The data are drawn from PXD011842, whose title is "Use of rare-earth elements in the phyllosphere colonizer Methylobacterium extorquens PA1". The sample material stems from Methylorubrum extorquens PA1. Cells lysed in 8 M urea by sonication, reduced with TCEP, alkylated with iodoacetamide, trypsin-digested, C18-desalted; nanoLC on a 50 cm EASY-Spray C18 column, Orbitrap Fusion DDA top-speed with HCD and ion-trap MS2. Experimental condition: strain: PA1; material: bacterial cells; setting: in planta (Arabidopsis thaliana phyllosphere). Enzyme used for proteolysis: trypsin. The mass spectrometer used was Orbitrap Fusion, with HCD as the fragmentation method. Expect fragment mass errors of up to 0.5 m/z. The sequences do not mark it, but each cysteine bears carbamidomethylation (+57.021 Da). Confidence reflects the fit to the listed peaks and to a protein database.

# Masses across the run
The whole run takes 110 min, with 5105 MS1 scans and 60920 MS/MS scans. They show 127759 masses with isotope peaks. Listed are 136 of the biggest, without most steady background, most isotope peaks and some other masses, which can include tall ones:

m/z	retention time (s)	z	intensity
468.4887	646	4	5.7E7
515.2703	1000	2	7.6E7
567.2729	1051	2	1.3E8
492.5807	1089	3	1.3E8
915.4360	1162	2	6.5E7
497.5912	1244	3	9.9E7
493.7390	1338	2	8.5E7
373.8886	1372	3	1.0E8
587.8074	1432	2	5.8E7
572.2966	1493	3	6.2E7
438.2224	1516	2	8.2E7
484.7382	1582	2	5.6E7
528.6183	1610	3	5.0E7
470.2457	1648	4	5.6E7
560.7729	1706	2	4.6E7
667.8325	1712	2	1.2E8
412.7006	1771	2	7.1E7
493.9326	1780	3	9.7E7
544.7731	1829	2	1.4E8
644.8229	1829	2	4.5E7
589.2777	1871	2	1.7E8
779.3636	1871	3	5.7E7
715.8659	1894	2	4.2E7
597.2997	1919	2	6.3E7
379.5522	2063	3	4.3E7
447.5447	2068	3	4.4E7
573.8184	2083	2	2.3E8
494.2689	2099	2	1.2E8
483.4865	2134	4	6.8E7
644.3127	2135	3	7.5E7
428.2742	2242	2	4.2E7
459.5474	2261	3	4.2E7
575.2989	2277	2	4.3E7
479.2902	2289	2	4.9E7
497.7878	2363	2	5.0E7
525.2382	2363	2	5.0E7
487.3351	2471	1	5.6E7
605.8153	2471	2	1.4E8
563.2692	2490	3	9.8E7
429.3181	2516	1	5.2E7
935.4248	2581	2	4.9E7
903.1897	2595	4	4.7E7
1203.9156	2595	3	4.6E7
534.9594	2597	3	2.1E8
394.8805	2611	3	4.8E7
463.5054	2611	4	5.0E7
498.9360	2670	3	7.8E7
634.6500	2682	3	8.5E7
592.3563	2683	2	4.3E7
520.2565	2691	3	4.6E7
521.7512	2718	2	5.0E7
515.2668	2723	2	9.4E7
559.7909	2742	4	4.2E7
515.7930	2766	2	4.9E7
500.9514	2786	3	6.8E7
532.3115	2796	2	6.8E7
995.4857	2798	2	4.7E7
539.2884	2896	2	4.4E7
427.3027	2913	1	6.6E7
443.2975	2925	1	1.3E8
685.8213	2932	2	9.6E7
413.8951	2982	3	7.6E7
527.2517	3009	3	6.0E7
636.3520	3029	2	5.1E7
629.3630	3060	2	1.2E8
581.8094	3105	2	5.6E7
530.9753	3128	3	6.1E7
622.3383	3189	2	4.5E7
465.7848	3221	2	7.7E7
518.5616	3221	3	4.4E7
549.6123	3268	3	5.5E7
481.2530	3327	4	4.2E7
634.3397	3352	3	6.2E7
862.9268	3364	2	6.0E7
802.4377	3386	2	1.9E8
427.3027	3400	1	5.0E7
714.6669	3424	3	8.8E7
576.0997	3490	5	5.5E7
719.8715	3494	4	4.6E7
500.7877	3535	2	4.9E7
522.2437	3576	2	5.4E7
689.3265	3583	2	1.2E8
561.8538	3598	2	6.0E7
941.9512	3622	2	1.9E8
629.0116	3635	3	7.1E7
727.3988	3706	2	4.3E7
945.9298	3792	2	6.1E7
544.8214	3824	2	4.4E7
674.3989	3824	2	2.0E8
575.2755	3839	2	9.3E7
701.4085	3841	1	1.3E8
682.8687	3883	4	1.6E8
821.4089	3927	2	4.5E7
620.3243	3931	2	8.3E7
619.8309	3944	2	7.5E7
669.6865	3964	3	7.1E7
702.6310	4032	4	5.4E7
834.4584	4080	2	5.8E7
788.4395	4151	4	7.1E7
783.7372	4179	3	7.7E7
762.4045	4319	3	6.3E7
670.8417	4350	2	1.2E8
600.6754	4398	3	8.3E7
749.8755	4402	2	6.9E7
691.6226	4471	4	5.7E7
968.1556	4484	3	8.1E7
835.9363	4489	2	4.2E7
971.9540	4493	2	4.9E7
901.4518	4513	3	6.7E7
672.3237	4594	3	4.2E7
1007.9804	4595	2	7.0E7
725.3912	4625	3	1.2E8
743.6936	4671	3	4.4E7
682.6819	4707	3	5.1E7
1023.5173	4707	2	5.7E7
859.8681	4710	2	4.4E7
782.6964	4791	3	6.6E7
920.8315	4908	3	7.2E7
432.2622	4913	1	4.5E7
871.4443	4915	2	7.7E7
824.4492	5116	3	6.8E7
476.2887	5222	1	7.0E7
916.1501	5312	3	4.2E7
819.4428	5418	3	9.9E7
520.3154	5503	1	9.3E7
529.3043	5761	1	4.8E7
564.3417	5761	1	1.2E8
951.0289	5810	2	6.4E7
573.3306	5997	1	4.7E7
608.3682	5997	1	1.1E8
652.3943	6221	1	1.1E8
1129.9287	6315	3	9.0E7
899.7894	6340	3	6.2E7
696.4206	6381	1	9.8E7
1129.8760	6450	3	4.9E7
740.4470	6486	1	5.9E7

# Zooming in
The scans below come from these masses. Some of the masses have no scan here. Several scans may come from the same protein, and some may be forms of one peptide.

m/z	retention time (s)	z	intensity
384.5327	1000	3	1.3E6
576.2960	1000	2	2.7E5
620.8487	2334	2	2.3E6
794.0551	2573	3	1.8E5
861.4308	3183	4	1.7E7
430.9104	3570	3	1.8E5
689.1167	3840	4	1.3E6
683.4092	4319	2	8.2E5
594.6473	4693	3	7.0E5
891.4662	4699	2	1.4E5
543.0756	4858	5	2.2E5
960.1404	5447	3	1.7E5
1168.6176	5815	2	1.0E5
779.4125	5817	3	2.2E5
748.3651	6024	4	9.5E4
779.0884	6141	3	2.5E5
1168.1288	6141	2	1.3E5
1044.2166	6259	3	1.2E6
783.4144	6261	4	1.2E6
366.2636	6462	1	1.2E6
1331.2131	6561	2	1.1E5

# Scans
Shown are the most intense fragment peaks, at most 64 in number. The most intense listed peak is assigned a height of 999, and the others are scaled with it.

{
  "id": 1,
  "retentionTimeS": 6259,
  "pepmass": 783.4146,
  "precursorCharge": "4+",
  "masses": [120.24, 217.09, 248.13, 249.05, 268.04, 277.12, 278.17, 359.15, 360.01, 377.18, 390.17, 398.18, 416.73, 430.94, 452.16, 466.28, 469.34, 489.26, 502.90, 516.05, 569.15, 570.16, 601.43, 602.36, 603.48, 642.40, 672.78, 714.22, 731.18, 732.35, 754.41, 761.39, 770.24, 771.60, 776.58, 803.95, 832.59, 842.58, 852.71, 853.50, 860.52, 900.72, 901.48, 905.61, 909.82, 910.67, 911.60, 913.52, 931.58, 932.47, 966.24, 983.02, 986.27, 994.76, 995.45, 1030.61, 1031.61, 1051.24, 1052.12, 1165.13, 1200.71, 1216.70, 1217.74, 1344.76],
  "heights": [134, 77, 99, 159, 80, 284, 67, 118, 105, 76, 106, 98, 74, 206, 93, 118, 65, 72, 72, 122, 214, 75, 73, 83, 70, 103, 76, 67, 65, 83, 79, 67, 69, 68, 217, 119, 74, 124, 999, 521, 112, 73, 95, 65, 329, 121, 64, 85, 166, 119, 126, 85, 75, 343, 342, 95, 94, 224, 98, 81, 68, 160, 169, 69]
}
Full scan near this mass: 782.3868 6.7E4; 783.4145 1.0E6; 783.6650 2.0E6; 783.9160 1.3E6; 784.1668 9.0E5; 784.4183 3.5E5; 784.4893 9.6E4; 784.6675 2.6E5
Peak identities:
ion	m/z
y_2	248.13
y_3	377.18
y_7	776.58
y_8	905.61
y_9++	502.90
y_11	1216.70
y_12	1344.76
y_14++	803.95
y_15++	852.71
y_16++	909.82
y_17++	966.24
y_18++	994.76
y_19++	1051.24
y_29+++	995.45
b_2	277.12
b_3	390.17
b_7	732.35
b_9	860.52
b_9++	430.94
b_10	931.58
b_10++	466.28
b_11	1030.61
b_11++	516.05
b_13	1200.71
y_3-H2O	359.15
y_5-NH3	601.43
y_16-H2O++	900.72
b_9-H2O	842.58
b_10-H2O	913.52
a_9	832.59
immonium F	120.24
b_10 isotope	932.47
Likeliest peptide: FEIATAVAGAVLGINPFDQPDVEASKIETK
Confidence: firm, 99%
Not ruled out: n/a
Protein: Transaldolase (tal, A0A2N9AJL0, Methylorubrum extorquens)

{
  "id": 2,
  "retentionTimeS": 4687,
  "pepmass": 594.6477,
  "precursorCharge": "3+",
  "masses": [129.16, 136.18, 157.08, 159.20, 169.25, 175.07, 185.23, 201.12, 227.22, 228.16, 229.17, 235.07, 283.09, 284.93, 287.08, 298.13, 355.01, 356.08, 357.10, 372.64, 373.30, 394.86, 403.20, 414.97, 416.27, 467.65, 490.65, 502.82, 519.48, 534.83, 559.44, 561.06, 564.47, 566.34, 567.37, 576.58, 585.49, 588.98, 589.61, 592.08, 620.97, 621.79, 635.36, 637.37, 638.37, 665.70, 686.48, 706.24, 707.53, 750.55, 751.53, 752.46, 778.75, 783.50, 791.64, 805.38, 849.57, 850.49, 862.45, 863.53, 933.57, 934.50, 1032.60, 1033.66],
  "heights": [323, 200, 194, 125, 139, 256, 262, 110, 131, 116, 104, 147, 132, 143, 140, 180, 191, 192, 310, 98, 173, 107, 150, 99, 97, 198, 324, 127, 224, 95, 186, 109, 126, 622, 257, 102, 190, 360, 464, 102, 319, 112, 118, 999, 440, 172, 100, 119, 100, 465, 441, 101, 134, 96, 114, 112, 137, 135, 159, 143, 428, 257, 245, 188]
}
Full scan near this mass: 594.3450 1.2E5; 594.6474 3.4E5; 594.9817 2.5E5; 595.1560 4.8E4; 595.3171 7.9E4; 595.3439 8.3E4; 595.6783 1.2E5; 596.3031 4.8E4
Peak identities:
ion	m/z
y_1	175.07
y_3	403.20
y_4	566.34
y_5	637.37
y_6	750.55
y_7	849.57
y_10++	592.08
b_7	862.45
b_8	933.57
b_9	1032.60
b_10-H2O++	564.47
precursor-H2O+++	588.98
immonium Y	136.18
y_4 isotope	567.37
y_5 isotope	638.37
b_8 isotope	934.50
b_9 isotope	1033.66
Likeliest peptide: VKPCDYVAVLAYVER
Confidence: firm, 99%
Not ruled out: n/a
Protein: Transaldolase (tal, A0A2N9AJL0, Methylorubrum extorquens)

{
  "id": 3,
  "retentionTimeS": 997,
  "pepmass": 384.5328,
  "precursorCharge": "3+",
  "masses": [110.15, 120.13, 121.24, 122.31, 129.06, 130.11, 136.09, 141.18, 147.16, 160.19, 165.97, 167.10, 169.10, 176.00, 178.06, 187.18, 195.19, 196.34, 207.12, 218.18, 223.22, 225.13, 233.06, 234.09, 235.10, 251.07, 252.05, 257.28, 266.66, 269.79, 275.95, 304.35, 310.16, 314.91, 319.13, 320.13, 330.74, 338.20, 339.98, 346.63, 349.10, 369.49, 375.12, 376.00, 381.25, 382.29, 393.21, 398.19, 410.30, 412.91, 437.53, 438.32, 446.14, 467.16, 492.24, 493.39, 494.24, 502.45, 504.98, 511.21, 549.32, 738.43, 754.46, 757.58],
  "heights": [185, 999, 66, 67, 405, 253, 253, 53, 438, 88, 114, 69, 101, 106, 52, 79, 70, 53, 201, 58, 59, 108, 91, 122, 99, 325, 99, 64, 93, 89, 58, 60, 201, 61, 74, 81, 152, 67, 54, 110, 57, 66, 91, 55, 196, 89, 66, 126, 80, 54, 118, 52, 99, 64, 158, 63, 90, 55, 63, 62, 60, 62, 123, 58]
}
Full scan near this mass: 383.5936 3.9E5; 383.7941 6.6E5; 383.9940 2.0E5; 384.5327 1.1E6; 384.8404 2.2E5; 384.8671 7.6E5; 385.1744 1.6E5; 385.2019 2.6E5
Peak identities:
ion	m/z
y_1	147.16
y_2	310.16
y_3	381.25
y_7	754.46
y_8++	446.14
b_3	398.19
y_1-H2O	129.06
y_4-NH3	492.24
a_2	233.06
immonium H	110.15
immonium F	120.13
immonium Y	136.09
y_4-NH3 isotope	493.39
Likeliest peptide: FLHSTGQAYK
Confidence: firm, 98%
Not ruled out: n/a
Protein: Transaldolase (tal, A0A2N9AJL0, Methylorubrum extorquens)

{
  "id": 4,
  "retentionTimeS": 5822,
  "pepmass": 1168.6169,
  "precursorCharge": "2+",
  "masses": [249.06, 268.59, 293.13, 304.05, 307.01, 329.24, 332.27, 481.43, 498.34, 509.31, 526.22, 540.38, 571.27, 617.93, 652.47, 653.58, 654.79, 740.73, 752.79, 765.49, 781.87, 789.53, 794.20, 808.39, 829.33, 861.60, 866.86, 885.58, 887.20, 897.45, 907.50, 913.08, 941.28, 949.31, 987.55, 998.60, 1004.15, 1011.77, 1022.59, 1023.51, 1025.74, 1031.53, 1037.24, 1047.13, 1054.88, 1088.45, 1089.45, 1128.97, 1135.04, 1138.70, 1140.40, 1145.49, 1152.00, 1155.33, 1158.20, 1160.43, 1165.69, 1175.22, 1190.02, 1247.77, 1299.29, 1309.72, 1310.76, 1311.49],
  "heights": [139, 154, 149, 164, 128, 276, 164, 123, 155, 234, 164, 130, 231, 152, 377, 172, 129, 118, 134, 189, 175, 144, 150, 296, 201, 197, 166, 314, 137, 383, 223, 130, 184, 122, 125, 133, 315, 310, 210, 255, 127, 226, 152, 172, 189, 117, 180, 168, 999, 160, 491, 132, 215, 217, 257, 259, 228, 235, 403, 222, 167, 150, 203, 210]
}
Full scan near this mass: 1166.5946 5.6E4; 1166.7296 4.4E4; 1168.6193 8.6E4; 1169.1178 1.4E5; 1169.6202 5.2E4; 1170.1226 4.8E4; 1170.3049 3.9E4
Peak identities:
ion	m/z
y_3	329.24
y_6	652.47
y_10	1022.59
y_13	1309.72
y_23++	1140.40
b_7	526.22
y_9-H2O	907.50
b_10-NH3	897.45
a_7	498.34
y_6 isotope	653.58
Likeliest peptide: GGPASGVFLQITADPSADLPIPGR
Confidence: good, 90%
Not ruled out: n/a
Protein: Transaldolase (tal, A0A2N9AJL0, Methylorubrum extorquens)

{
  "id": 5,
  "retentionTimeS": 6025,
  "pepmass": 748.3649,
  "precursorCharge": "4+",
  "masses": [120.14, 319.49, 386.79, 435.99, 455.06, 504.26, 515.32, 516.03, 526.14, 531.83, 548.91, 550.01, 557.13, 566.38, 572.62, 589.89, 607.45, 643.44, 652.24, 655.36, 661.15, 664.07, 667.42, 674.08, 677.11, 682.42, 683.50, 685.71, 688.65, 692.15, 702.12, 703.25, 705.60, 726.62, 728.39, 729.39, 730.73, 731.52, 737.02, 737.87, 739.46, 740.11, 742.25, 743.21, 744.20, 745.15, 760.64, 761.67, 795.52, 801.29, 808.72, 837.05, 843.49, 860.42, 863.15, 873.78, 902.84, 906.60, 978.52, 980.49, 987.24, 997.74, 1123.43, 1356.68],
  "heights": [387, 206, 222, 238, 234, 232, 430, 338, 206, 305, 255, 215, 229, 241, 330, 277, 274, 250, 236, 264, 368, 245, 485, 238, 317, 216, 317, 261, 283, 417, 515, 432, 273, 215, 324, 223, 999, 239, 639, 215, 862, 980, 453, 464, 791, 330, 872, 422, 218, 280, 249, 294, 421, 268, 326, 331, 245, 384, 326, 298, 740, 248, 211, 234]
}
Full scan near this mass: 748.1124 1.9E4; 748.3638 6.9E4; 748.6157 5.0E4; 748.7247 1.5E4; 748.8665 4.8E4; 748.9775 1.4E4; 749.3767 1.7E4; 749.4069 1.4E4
Peak identities: no assignments
Likeliest peptide: none found

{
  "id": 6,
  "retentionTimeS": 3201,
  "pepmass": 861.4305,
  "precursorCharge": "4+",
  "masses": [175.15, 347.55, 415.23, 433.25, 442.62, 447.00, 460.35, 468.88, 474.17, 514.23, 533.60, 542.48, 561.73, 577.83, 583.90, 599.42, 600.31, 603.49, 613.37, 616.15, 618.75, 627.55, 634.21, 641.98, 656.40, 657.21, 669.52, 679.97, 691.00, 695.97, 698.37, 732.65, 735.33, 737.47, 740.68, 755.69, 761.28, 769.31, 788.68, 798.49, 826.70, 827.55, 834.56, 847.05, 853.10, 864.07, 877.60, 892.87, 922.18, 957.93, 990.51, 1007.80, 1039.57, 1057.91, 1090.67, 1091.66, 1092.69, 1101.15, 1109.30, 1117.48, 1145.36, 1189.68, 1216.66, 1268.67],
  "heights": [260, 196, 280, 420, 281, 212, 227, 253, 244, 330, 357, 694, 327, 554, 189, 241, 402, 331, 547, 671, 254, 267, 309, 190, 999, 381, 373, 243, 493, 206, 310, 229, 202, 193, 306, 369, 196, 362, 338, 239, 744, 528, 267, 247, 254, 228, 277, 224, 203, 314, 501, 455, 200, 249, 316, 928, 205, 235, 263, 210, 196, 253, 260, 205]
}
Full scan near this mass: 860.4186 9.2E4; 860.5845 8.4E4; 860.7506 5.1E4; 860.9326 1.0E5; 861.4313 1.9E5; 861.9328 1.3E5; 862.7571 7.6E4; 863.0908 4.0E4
Peak identities: no assignments
Likeliest peptide: no reliable match

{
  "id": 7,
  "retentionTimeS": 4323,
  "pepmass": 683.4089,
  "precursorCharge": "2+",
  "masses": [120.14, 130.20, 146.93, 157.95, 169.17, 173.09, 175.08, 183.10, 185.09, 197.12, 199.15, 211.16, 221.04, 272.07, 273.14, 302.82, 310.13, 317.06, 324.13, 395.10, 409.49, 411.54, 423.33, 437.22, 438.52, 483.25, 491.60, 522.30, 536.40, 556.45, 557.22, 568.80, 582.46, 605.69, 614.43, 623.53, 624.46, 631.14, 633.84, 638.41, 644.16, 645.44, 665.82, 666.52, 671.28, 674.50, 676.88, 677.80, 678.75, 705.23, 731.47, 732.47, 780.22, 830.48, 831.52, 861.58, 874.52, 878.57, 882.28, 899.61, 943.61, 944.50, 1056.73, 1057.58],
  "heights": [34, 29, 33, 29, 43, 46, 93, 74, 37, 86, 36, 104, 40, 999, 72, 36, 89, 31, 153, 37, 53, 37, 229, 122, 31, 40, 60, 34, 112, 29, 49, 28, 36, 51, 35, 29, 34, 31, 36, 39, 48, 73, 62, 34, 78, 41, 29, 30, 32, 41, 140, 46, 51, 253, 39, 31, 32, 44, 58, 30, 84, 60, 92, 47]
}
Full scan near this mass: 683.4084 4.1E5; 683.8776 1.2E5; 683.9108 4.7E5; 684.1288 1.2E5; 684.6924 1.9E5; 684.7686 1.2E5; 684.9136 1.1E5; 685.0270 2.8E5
Peak identities:
ion	m/z
y_1	175.08
y_2	272.07
y_7	731.47
y_8	830.48
y_9	943.61
y_10	1056.73
b_2	197.12
b_3	310.13
b_4	423.33
b_5	536.40
b_9	878.57
a_2	169.17
y_7 isotope	732.47
y_8 isotope	831.52
y_9 isotope	944.50
y_10 isotope	1057.58
Likeliest peptide: VPILIVSGVTDPR
Confidence: firm, 99%
Not ruled out: n/a
Protein: Two-component response regulator (TK0001_1219, A0A2N9AKC9, Methylorubrum extorquens)

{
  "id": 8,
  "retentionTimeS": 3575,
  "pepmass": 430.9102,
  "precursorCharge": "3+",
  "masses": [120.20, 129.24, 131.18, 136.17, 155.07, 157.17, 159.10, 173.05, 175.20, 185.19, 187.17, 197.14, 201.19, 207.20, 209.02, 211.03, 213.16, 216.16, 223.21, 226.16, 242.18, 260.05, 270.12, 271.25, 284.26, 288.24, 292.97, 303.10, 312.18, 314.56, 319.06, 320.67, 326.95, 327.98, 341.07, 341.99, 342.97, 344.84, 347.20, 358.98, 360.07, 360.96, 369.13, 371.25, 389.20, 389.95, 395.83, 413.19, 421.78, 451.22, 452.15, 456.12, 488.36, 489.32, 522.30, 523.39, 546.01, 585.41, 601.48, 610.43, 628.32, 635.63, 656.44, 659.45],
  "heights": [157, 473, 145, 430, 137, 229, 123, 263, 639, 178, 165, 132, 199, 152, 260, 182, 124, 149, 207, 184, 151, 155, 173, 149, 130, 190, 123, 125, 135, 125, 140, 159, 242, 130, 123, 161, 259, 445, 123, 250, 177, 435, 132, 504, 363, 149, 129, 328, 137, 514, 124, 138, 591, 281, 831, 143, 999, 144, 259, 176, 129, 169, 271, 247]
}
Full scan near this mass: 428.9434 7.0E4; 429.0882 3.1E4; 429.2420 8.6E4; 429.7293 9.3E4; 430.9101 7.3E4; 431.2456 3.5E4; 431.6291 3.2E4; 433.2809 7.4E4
Peak identities:
ion	m/z
y_1	175.20
y_2	288.24
y_3	451.22
y_4	522.30
y_9++	546.01
y_10++	610.43
b_2	201.19
b_5	585.41
b_6	656.44
a_2	173.05
immonium Y	136.17
y_3 isotope	452.15
y_4 isotope	523.39
Likeliest peptide: AEIRDALAYLR
Confidence: firm, 99%
Not ruled out: n/a
Protein: DNA 3'-5' helicase (KEC54_01365, A0AAX3WIN6, Methylorubrum extorquens)

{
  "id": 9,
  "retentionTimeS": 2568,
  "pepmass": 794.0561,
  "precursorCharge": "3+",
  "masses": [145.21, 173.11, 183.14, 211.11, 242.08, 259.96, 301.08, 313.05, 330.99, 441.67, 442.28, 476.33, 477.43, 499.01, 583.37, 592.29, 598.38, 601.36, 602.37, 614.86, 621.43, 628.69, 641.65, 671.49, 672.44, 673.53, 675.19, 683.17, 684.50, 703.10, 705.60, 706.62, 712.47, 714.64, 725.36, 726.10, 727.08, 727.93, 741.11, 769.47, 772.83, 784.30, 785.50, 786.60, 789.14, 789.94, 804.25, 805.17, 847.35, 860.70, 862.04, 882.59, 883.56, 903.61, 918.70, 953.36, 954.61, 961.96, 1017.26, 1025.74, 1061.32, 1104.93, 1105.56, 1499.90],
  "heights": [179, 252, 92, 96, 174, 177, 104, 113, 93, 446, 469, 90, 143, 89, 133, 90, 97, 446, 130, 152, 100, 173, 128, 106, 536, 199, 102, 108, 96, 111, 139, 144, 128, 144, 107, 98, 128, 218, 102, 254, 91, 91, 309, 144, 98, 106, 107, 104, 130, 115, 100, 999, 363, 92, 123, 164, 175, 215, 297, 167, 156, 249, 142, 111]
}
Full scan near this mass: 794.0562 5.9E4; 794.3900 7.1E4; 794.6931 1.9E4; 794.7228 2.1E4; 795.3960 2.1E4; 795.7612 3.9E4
Peak identities:
ion	m/z
y_6	601.36
y_7	672.44
y_8	785.50
y_9	882.59
y_9++	441.67
y_10++	477.43
y_17++	804.25
y_18++	860.70
y_20++	961.96
y_20+++	641.65
y_21++	1025.74
y_22++	1061.32
y_23++	1104.93
b_2	173.11
b_15++	714.64
y_6-H2O	583.37
b_3-H2O	242.08
y_6 isotope	602.37
y_7 isotope	673.53
y_8 isotope	786.60
y_9 isotope	883.56
Likeliest peptide: TASAQSDIGGHSDEAAPLAGGQALR
Confidence: firm, 99%
Not ruled out: n/a
Protein: Two-component response regulator (TK0001_1219, A0A2N9AKC9, Methylorubrum extorquens)

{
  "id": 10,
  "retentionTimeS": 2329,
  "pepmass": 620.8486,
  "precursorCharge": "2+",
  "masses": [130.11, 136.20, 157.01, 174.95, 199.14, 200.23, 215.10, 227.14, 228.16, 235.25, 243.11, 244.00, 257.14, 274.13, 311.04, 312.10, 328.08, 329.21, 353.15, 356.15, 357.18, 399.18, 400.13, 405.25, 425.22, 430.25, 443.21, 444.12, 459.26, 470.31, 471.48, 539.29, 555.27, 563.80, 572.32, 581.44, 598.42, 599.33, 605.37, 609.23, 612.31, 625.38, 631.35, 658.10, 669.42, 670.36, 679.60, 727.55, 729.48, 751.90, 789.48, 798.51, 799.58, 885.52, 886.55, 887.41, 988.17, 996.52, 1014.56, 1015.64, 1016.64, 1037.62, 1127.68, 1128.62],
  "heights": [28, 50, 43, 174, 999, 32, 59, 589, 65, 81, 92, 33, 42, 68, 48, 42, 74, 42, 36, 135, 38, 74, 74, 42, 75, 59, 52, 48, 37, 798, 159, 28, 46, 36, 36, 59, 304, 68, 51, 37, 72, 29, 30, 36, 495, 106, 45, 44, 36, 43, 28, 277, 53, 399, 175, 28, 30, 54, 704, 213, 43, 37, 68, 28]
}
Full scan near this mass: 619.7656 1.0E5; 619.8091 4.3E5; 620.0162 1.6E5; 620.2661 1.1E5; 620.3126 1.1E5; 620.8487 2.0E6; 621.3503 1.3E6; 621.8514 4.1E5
Peak identities:
ion	m/z
y_1	174.95
y_2	274.13
y_4	470.31
y_5	598.42
y_6	669.42
y_7	798.51
y_8	885.52
y_9	1014.56
y_10	1127.68
b_2	227.14
b_3	356.15
b_5	572.32
y_2-NH3	257.14
y_5-NH3	581.44
y_9-H2O	996.52
b_4-H2O	425.22
b_6-H2O	625.38
a_2	199.14
b_3 isotope	357.18
y_4 isotope	471.48
y_5 isotope	599.33
y_6 isotope	670.36
y_7 isotope	799.58
y_8 isotope	886.55
y_9 isotope	1015.64
y_10 isotope	1128.62
Likeliest peptide: ILESEAQPVVR
Confidence: firm, 99%
Not ruled out: n/a
Protein: Transaldolase (tal, A0A2N9AJL0, Methylorubrum extorquens)

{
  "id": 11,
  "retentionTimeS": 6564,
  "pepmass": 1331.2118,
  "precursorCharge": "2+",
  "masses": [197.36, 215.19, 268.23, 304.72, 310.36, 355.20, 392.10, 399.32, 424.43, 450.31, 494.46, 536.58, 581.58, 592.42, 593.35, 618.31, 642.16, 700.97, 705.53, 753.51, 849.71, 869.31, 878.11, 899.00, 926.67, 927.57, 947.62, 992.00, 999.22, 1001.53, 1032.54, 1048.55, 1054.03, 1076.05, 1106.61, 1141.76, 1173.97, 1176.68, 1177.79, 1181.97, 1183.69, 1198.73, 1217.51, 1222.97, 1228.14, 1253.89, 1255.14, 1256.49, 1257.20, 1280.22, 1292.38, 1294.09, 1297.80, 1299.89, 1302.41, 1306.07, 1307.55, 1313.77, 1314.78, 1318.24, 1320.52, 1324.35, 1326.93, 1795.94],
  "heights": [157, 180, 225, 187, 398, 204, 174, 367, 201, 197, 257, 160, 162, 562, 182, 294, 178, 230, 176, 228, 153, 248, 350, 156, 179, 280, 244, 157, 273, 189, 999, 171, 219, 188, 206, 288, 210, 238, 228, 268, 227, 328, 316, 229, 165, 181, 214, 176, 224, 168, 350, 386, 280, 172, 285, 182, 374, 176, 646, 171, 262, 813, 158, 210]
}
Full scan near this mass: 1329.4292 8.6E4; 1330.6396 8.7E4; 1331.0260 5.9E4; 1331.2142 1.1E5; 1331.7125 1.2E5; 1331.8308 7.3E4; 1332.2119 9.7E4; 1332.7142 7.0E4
Peak identities:
ion	m/z
y_4	392.10
y_6	592.42
y_7	705.53
y_17	1795.94
b_2	215.19
b_8	753.51
b_3-H2O	310.36
b_5-H2O	494.46
y_6 isotope	593.35
Likeliest peptide: ITIIASPGIGTFGTWAEQLIAESTGK
Confidence: good, 90%
Not ruled out: n/a
Protein: Transaldolase (tal, A0A2N9AJL0, Methylorubrum extorquens)

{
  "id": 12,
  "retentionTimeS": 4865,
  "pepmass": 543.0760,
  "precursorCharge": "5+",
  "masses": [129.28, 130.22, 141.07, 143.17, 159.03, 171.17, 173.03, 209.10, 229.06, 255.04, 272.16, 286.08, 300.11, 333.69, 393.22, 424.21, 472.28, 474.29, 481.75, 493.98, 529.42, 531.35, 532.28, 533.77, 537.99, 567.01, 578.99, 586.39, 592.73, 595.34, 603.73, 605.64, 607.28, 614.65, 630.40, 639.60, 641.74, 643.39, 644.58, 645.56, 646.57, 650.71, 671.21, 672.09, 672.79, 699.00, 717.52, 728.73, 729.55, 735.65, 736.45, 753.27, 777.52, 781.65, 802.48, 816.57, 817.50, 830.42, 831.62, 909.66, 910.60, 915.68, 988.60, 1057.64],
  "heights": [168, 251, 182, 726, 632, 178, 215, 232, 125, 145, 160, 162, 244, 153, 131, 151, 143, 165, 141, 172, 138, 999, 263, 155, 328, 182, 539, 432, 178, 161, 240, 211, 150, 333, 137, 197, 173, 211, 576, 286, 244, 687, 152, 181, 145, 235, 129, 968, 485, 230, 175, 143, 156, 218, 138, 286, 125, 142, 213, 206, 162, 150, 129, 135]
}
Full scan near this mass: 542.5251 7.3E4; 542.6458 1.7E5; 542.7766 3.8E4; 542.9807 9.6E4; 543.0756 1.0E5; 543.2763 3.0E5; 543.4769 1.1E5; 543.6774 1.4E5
Peak identities:
ion	m/z
y_3	474.29
y_4	531.35
y_5	644.58
y_6	830.42
y_13++	816.57
y_14++	909.66
y_18+++	735.65
b_2	300.11
a_2	272.16
immonium W	159.03
y_4 isotope	532.28
y_5 isotope	645.56
Likeliest peptide: LWAHDATVWTGRDEDKWLGWLR
Confidence: good, 90%
Not ruled out: n/a
Protein: Transaldolase (tal, A0A2N9AJL0, Methylorubrum extorquens)

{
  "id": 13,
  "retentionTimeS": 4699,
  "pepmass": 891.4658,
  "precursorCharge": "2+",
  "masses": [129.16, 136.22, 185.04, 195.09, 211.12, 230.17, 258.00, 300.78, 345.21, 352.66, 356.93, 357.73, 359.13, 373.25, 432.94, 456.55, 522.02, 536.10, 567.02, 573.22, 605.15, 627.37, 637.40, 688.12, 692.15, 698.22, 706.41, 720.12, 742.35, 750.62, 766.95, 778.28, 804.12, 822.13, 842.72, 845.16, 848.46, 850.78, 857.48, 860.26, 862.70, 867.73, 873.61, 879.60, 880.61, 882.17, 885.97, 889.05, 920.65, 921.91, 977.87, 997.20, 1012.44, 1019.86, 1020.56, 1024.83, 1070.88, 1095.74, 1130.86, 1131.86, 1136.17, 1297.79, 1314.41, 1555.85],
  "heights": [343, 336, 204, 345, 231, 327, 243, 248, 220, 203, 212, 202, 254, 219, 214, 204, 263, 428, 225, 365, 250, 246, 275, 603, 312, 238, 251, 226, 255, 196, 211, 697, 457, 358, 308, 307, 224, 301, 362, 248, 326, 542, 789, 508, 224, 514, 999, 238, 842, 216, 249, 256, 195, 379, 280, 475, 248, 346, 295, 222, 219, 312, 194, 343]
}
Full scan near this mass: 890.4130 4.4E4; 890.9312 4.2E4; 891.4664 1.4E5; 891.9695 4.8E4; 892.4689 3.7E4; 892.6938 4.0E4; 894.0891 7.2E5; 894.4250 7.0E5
Same neutral mass as scan 2, at another charge and at about the same time. The peaks in common include scan 2's b_7, y_5 and y_6.
Peak identities:
ion	m/z
y_5	637.40
y_6	750.62
y_8	920.65
y_9	1019.86
y_11	1297.79
y_13++	778.28
b_7	862.70
b_2-NH3	211.12
precursor-H2O++	882.17
immonium Y	136.22
Likeliest peptide: VKPCDYVAVLAYVER
Confidence: good, 95%
Not ruled out: n/a
Protein: Transaldolase (tal, A0A2N9AJL0, Methylorubrum extorquens)

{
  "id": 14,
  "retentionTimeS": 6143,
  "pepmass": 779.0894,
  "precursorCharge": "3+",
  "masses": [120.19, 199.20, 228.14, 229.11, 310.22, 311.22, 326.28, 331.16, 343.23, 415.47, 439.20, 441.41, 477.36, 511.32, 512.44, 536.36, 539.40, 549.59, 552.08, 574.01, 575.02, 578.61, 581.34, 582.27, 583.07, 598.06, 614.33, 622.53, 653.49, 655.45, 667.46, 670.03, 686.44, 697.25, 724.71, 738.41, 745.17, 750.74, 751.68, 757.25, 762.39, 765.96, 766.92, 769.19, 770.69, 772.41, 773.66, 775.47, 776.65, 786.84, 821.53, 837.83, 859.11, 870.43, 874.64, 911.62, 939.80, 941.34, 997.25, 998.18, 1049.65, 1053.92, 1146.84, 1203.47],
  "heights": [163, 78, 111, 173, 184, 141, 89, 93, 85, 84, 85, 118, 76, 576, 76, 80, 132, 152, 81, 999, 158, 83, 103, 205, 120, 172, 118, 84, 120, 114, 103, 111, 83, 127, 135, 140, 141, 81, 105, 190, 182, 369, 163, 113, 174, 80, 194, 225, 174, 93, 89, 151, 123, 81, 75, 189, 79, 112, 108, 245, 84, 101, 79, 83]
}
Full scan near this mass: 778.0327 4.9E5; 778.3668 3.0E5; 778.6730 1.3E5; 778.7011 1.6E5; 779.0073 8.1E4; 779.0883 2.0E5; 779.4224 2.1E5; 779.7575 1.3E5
Peak identities:
ion	m/z
y_3	343.23
y_5	511.32
y_6	582.27
y_7	653.49
y_11	1049.65
y_12	1146.84
y_12++	574.01
b_10	911.62
b_21++	997.25
y_2-H2O	228.14
y_2-NH3	229.11
y_3-NH3	326.28
immonium F	120.19
y_5 isotope	512.44
Likeliest peptide: AISEVLGGALFMPPDLAAAPAPAR
Confidence: good, 90%
Not ruled out: n/a
Protein: Two-component response regulator (TK0001_1219, A0A2N9AKC9, Methylorubrum extorquens)

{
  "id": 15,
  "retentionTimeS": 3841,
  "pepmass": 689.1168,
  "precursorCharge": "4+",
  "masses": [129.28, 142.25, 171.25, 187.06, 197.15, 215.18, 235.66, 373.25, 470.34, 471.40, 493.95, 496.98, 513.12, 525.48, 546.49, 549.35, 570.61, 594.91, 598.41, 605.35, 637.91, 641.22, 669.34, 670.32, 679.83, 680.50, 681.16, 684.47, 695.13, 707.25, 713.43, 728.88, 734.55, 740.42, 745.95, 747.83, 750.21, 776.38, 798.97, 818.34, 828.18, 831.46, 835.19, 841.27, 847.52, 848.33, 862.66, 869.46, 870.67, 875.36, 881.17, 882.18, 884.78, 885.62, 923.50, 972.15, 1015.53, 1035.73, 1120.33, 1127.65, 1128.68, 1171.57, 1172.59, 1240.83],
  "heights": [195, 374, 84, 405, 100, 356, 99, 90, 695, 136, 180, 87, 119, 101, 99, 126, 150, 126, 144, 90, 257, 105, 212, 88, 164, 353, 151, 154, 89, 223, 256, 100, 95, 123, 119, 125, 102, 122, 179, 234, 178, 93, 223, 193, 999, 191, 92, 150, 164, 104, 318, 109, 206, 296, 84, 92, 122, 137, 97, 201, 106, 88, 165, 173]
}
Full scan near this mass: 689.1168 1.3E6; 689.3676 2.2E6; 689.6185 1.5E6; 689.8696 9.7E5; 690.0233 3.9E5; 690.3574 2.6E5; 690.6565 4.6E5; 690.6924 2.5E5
Relative to scan 10, this peptide measures about 1512.76 Da heavier. Recurring here: scan 10's y_4, y_5, y_8 and y_10.
Peak identities:
ion	m/z
y_3	373.25
y_4	470.34
y_4++	235.66
y_5	598.41
y_8	885.62
y_10	1127.65
y_13++	734.55
y_17+++	637.91
y_22+++	818.34
y_23+++	847.52
y_24+++	881.17
b_2	215.18
b_16++	870.67
b_2-H2O	197.15
a_2	187.06
y_6 or b_7-H2O	669.34
y_11 or b_23++	1240.83
y_4 isotope	471.40
y_10 isotope	1128.68
Likeliest peptide: LTSQADARQDEAVKILESEAQPVVR
Confidence: firm, 99%
Not ruled out: n/a
Protein: Transaldolase (tal, A0A2N9AJL0, Methylorubrum extorquens)

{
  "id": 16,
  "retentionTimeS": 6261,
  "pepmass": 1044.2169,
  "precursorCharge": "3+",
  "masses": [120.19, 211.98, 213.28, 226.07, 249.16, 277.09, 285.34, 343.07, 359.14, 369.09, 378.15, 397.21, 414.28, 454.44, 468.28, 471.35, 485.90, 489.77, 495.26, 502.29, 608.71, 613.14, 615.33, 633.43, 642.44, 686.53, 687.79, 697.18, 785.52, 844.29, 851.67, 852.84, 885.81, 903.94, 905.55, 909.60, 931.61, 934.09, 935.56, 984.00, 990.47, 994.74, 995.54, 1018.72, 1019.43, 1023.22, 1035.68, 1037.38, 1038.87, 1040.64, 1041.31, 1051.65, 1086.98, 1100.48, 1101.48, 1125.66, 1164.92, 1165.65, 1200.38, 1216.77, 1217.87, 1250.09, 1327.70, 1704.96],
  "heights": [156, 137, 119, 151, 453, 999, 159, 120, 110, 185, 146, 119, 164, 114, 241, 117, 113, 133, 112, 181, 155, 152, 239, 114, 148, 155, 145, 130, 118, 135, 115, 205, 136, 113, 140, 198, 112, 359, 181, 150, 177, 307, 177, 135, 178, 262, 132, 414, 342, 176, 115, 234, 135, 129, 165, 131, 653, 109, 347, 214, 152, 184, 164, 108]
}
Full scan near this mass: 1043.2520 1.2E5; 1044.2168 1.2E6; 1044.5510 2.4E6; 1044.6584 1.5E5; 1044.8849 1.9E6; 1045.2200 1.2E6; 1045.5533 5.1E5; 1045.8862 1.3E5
Same neutral mass as scan 1, at another charge and at about the same time. Shared peaks include scan 1's b_2, b_10, y_8, y_11, y_15++, y_16++ and y_18++.
Peak identities:
ion	m/z
y_8	905.55
y_11	1216.77
y_11++	608.71
y_15++	852.84
y_16++	909.60
y_18++	994.74
y_20++	1100.48
y_22++	1164.92
y_23++	1200.38
y_24++	1250.09
b_2	277.09
b_6	633.43
b_10	931.61
y_3-H2O	359.14
y_10-H2O	1101.48
y_12-NH3	1327.70
b_6-H2O	615.33
b_8-H2O	785.52
b_12-H2O	1125.66
a_2	249.16
immonium F	120.19
y_11 isotope	1217.87
Likeliest peptide: FEIATAVAGAVLGINPFDQPDVEASKIETK
Confidence: good, 90%
Not ruled out: n/a
Protein: Transaldolase (tal, A0A2N9AJL0, Methylorubrum extorquens)

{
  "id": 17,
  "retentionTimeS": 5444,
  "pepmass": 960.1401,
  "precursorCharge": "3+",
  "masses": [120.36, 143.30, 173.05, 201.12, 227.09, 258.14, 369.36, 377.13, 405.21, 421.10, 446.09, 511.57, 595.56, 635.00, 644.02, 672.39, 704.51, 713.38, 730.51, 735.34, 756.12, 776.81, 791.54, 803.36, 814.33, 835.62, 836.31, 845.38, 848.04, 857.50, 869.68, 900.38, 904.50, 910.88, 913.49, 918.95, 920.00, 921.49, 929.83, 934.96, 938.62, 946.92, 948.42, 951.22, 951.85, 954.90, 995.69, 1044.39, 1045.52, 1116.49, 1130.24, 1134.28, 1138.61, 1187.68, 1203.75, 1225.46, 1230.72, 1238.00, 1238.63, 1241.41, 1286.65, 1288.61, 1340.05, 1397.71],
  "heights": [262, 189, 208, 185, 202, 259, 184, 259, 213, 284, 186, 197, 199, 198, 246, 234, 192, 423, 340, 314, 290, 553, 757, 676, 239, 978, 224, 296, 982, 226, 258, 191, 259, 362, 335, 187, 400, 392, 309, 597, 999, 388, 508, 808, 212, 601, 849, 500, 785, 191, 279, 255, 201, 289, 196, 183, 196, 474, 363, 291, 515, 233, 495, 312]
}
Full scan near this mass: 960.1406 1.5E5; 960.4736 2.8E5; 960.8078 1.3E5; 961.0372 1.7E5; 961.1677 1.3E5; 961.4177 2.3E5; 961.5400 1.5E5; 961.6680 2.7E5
Peak identities:
ion	m/z
y_3	369.36
y_6	704.51
y_7	791.54
y_8	904.50
y_12	1286.65
y_12++	644.02
y_25++	1238.00
y_27++	1340.05
b_2	201.12
b_3	258.14
b_4	405.21
b_9++	446.09
b_13-H2O	1230.72
b_20-H2O++ or y_19-H2O++	929.83
y_19++ or b_20++	938.62
y_21++ or b_22++	1044.39
immonium F	120.36
Likeliest peptide: AEGFTDAVVLGMGGSSLGPEVISATYGHR
Confidence: good, 90%
Not ruled out: n/a
Protein: Transaldolase (tal, A0A2N9AJL0, Methylorubrum extorquens)

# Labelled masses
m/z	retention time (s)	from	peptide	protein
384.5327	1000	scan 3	FLHSTGQAYK	tal
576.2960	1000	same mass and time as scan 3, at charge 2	FLHSTGQAYK	tal
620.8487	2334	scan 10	ILESEAQPVVR	tal
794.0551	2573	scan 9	TASAQSDIGGHSDEAAPLAGGQALR	Two-component response regulator (A0A2N9AKC9)
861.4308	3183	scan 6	unknown	-
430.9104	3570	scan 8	AEIRDALAYLR	DNA 3'-5' helicase (A0AAX3WIN6)
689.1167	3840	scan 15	LTSQADARQDEAVKILESEAQPVVR	tal
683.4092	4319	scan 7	VPILIVSGVTDPR	Two-component response regulator (A0A2N9AKC9)
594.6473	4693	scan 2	VKPCDYVAVLAYVER	tal
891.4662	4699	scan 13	VKPCDYVAVLAYVER	tal
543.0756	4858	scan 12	LWAHDATVWTGRDEDKWLGWLR	tal
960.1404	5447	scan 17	AEGFTDAVVLGMGGSSLGPEVISATYGHR	tal
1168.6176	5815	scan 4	GGPASGVFLQITADPSADLPIPGR	tal
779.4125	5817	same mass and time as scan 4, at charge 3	GGPASGVFLQITADPSADLPIPGR	tal
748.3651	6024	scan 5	unknown	-
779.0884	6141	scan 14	AISEVLGGALFMPPDLAAAPAPAR	Two-component response regulator (A0A2N9AKC9)
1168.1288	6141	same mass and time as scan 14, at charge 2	AISEVLGGALFMPPDLAAAPAPAR	Two-component response regulator (A0A2N9AKC9)
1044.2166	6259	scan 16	FEIATAVAGAVLGINPFDQPDVEASKIETK	tal
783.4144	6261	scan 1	FEIATAVAGAVLGINPFDQPDVEASKIETK	tal
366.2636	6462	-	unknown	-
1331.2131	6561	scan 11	ITIIASPGIGTFGTWAEQLIAESTGK	tal

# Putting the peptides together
- Scans 1, 2, 3, 4, 10, 11, 12, 13, 15, 16 and 17: 9 peptides of Transaldolase (tal, A0A2N9AJL0, Methylorubrum extorquens). These scans cover residues 401-422, 443-471, 633-658, 688-712, 728-757, 810-824 and 855-888 of its 941 residues.
- Scans 7, 9 and 14: 3 peptides of Two-component response regulator (TK0001_1219, A0A2N9AKC9, Methylorubrum extorquens). These scans cover residues 5-29, 103-115 and 141-164 of its 244 residues.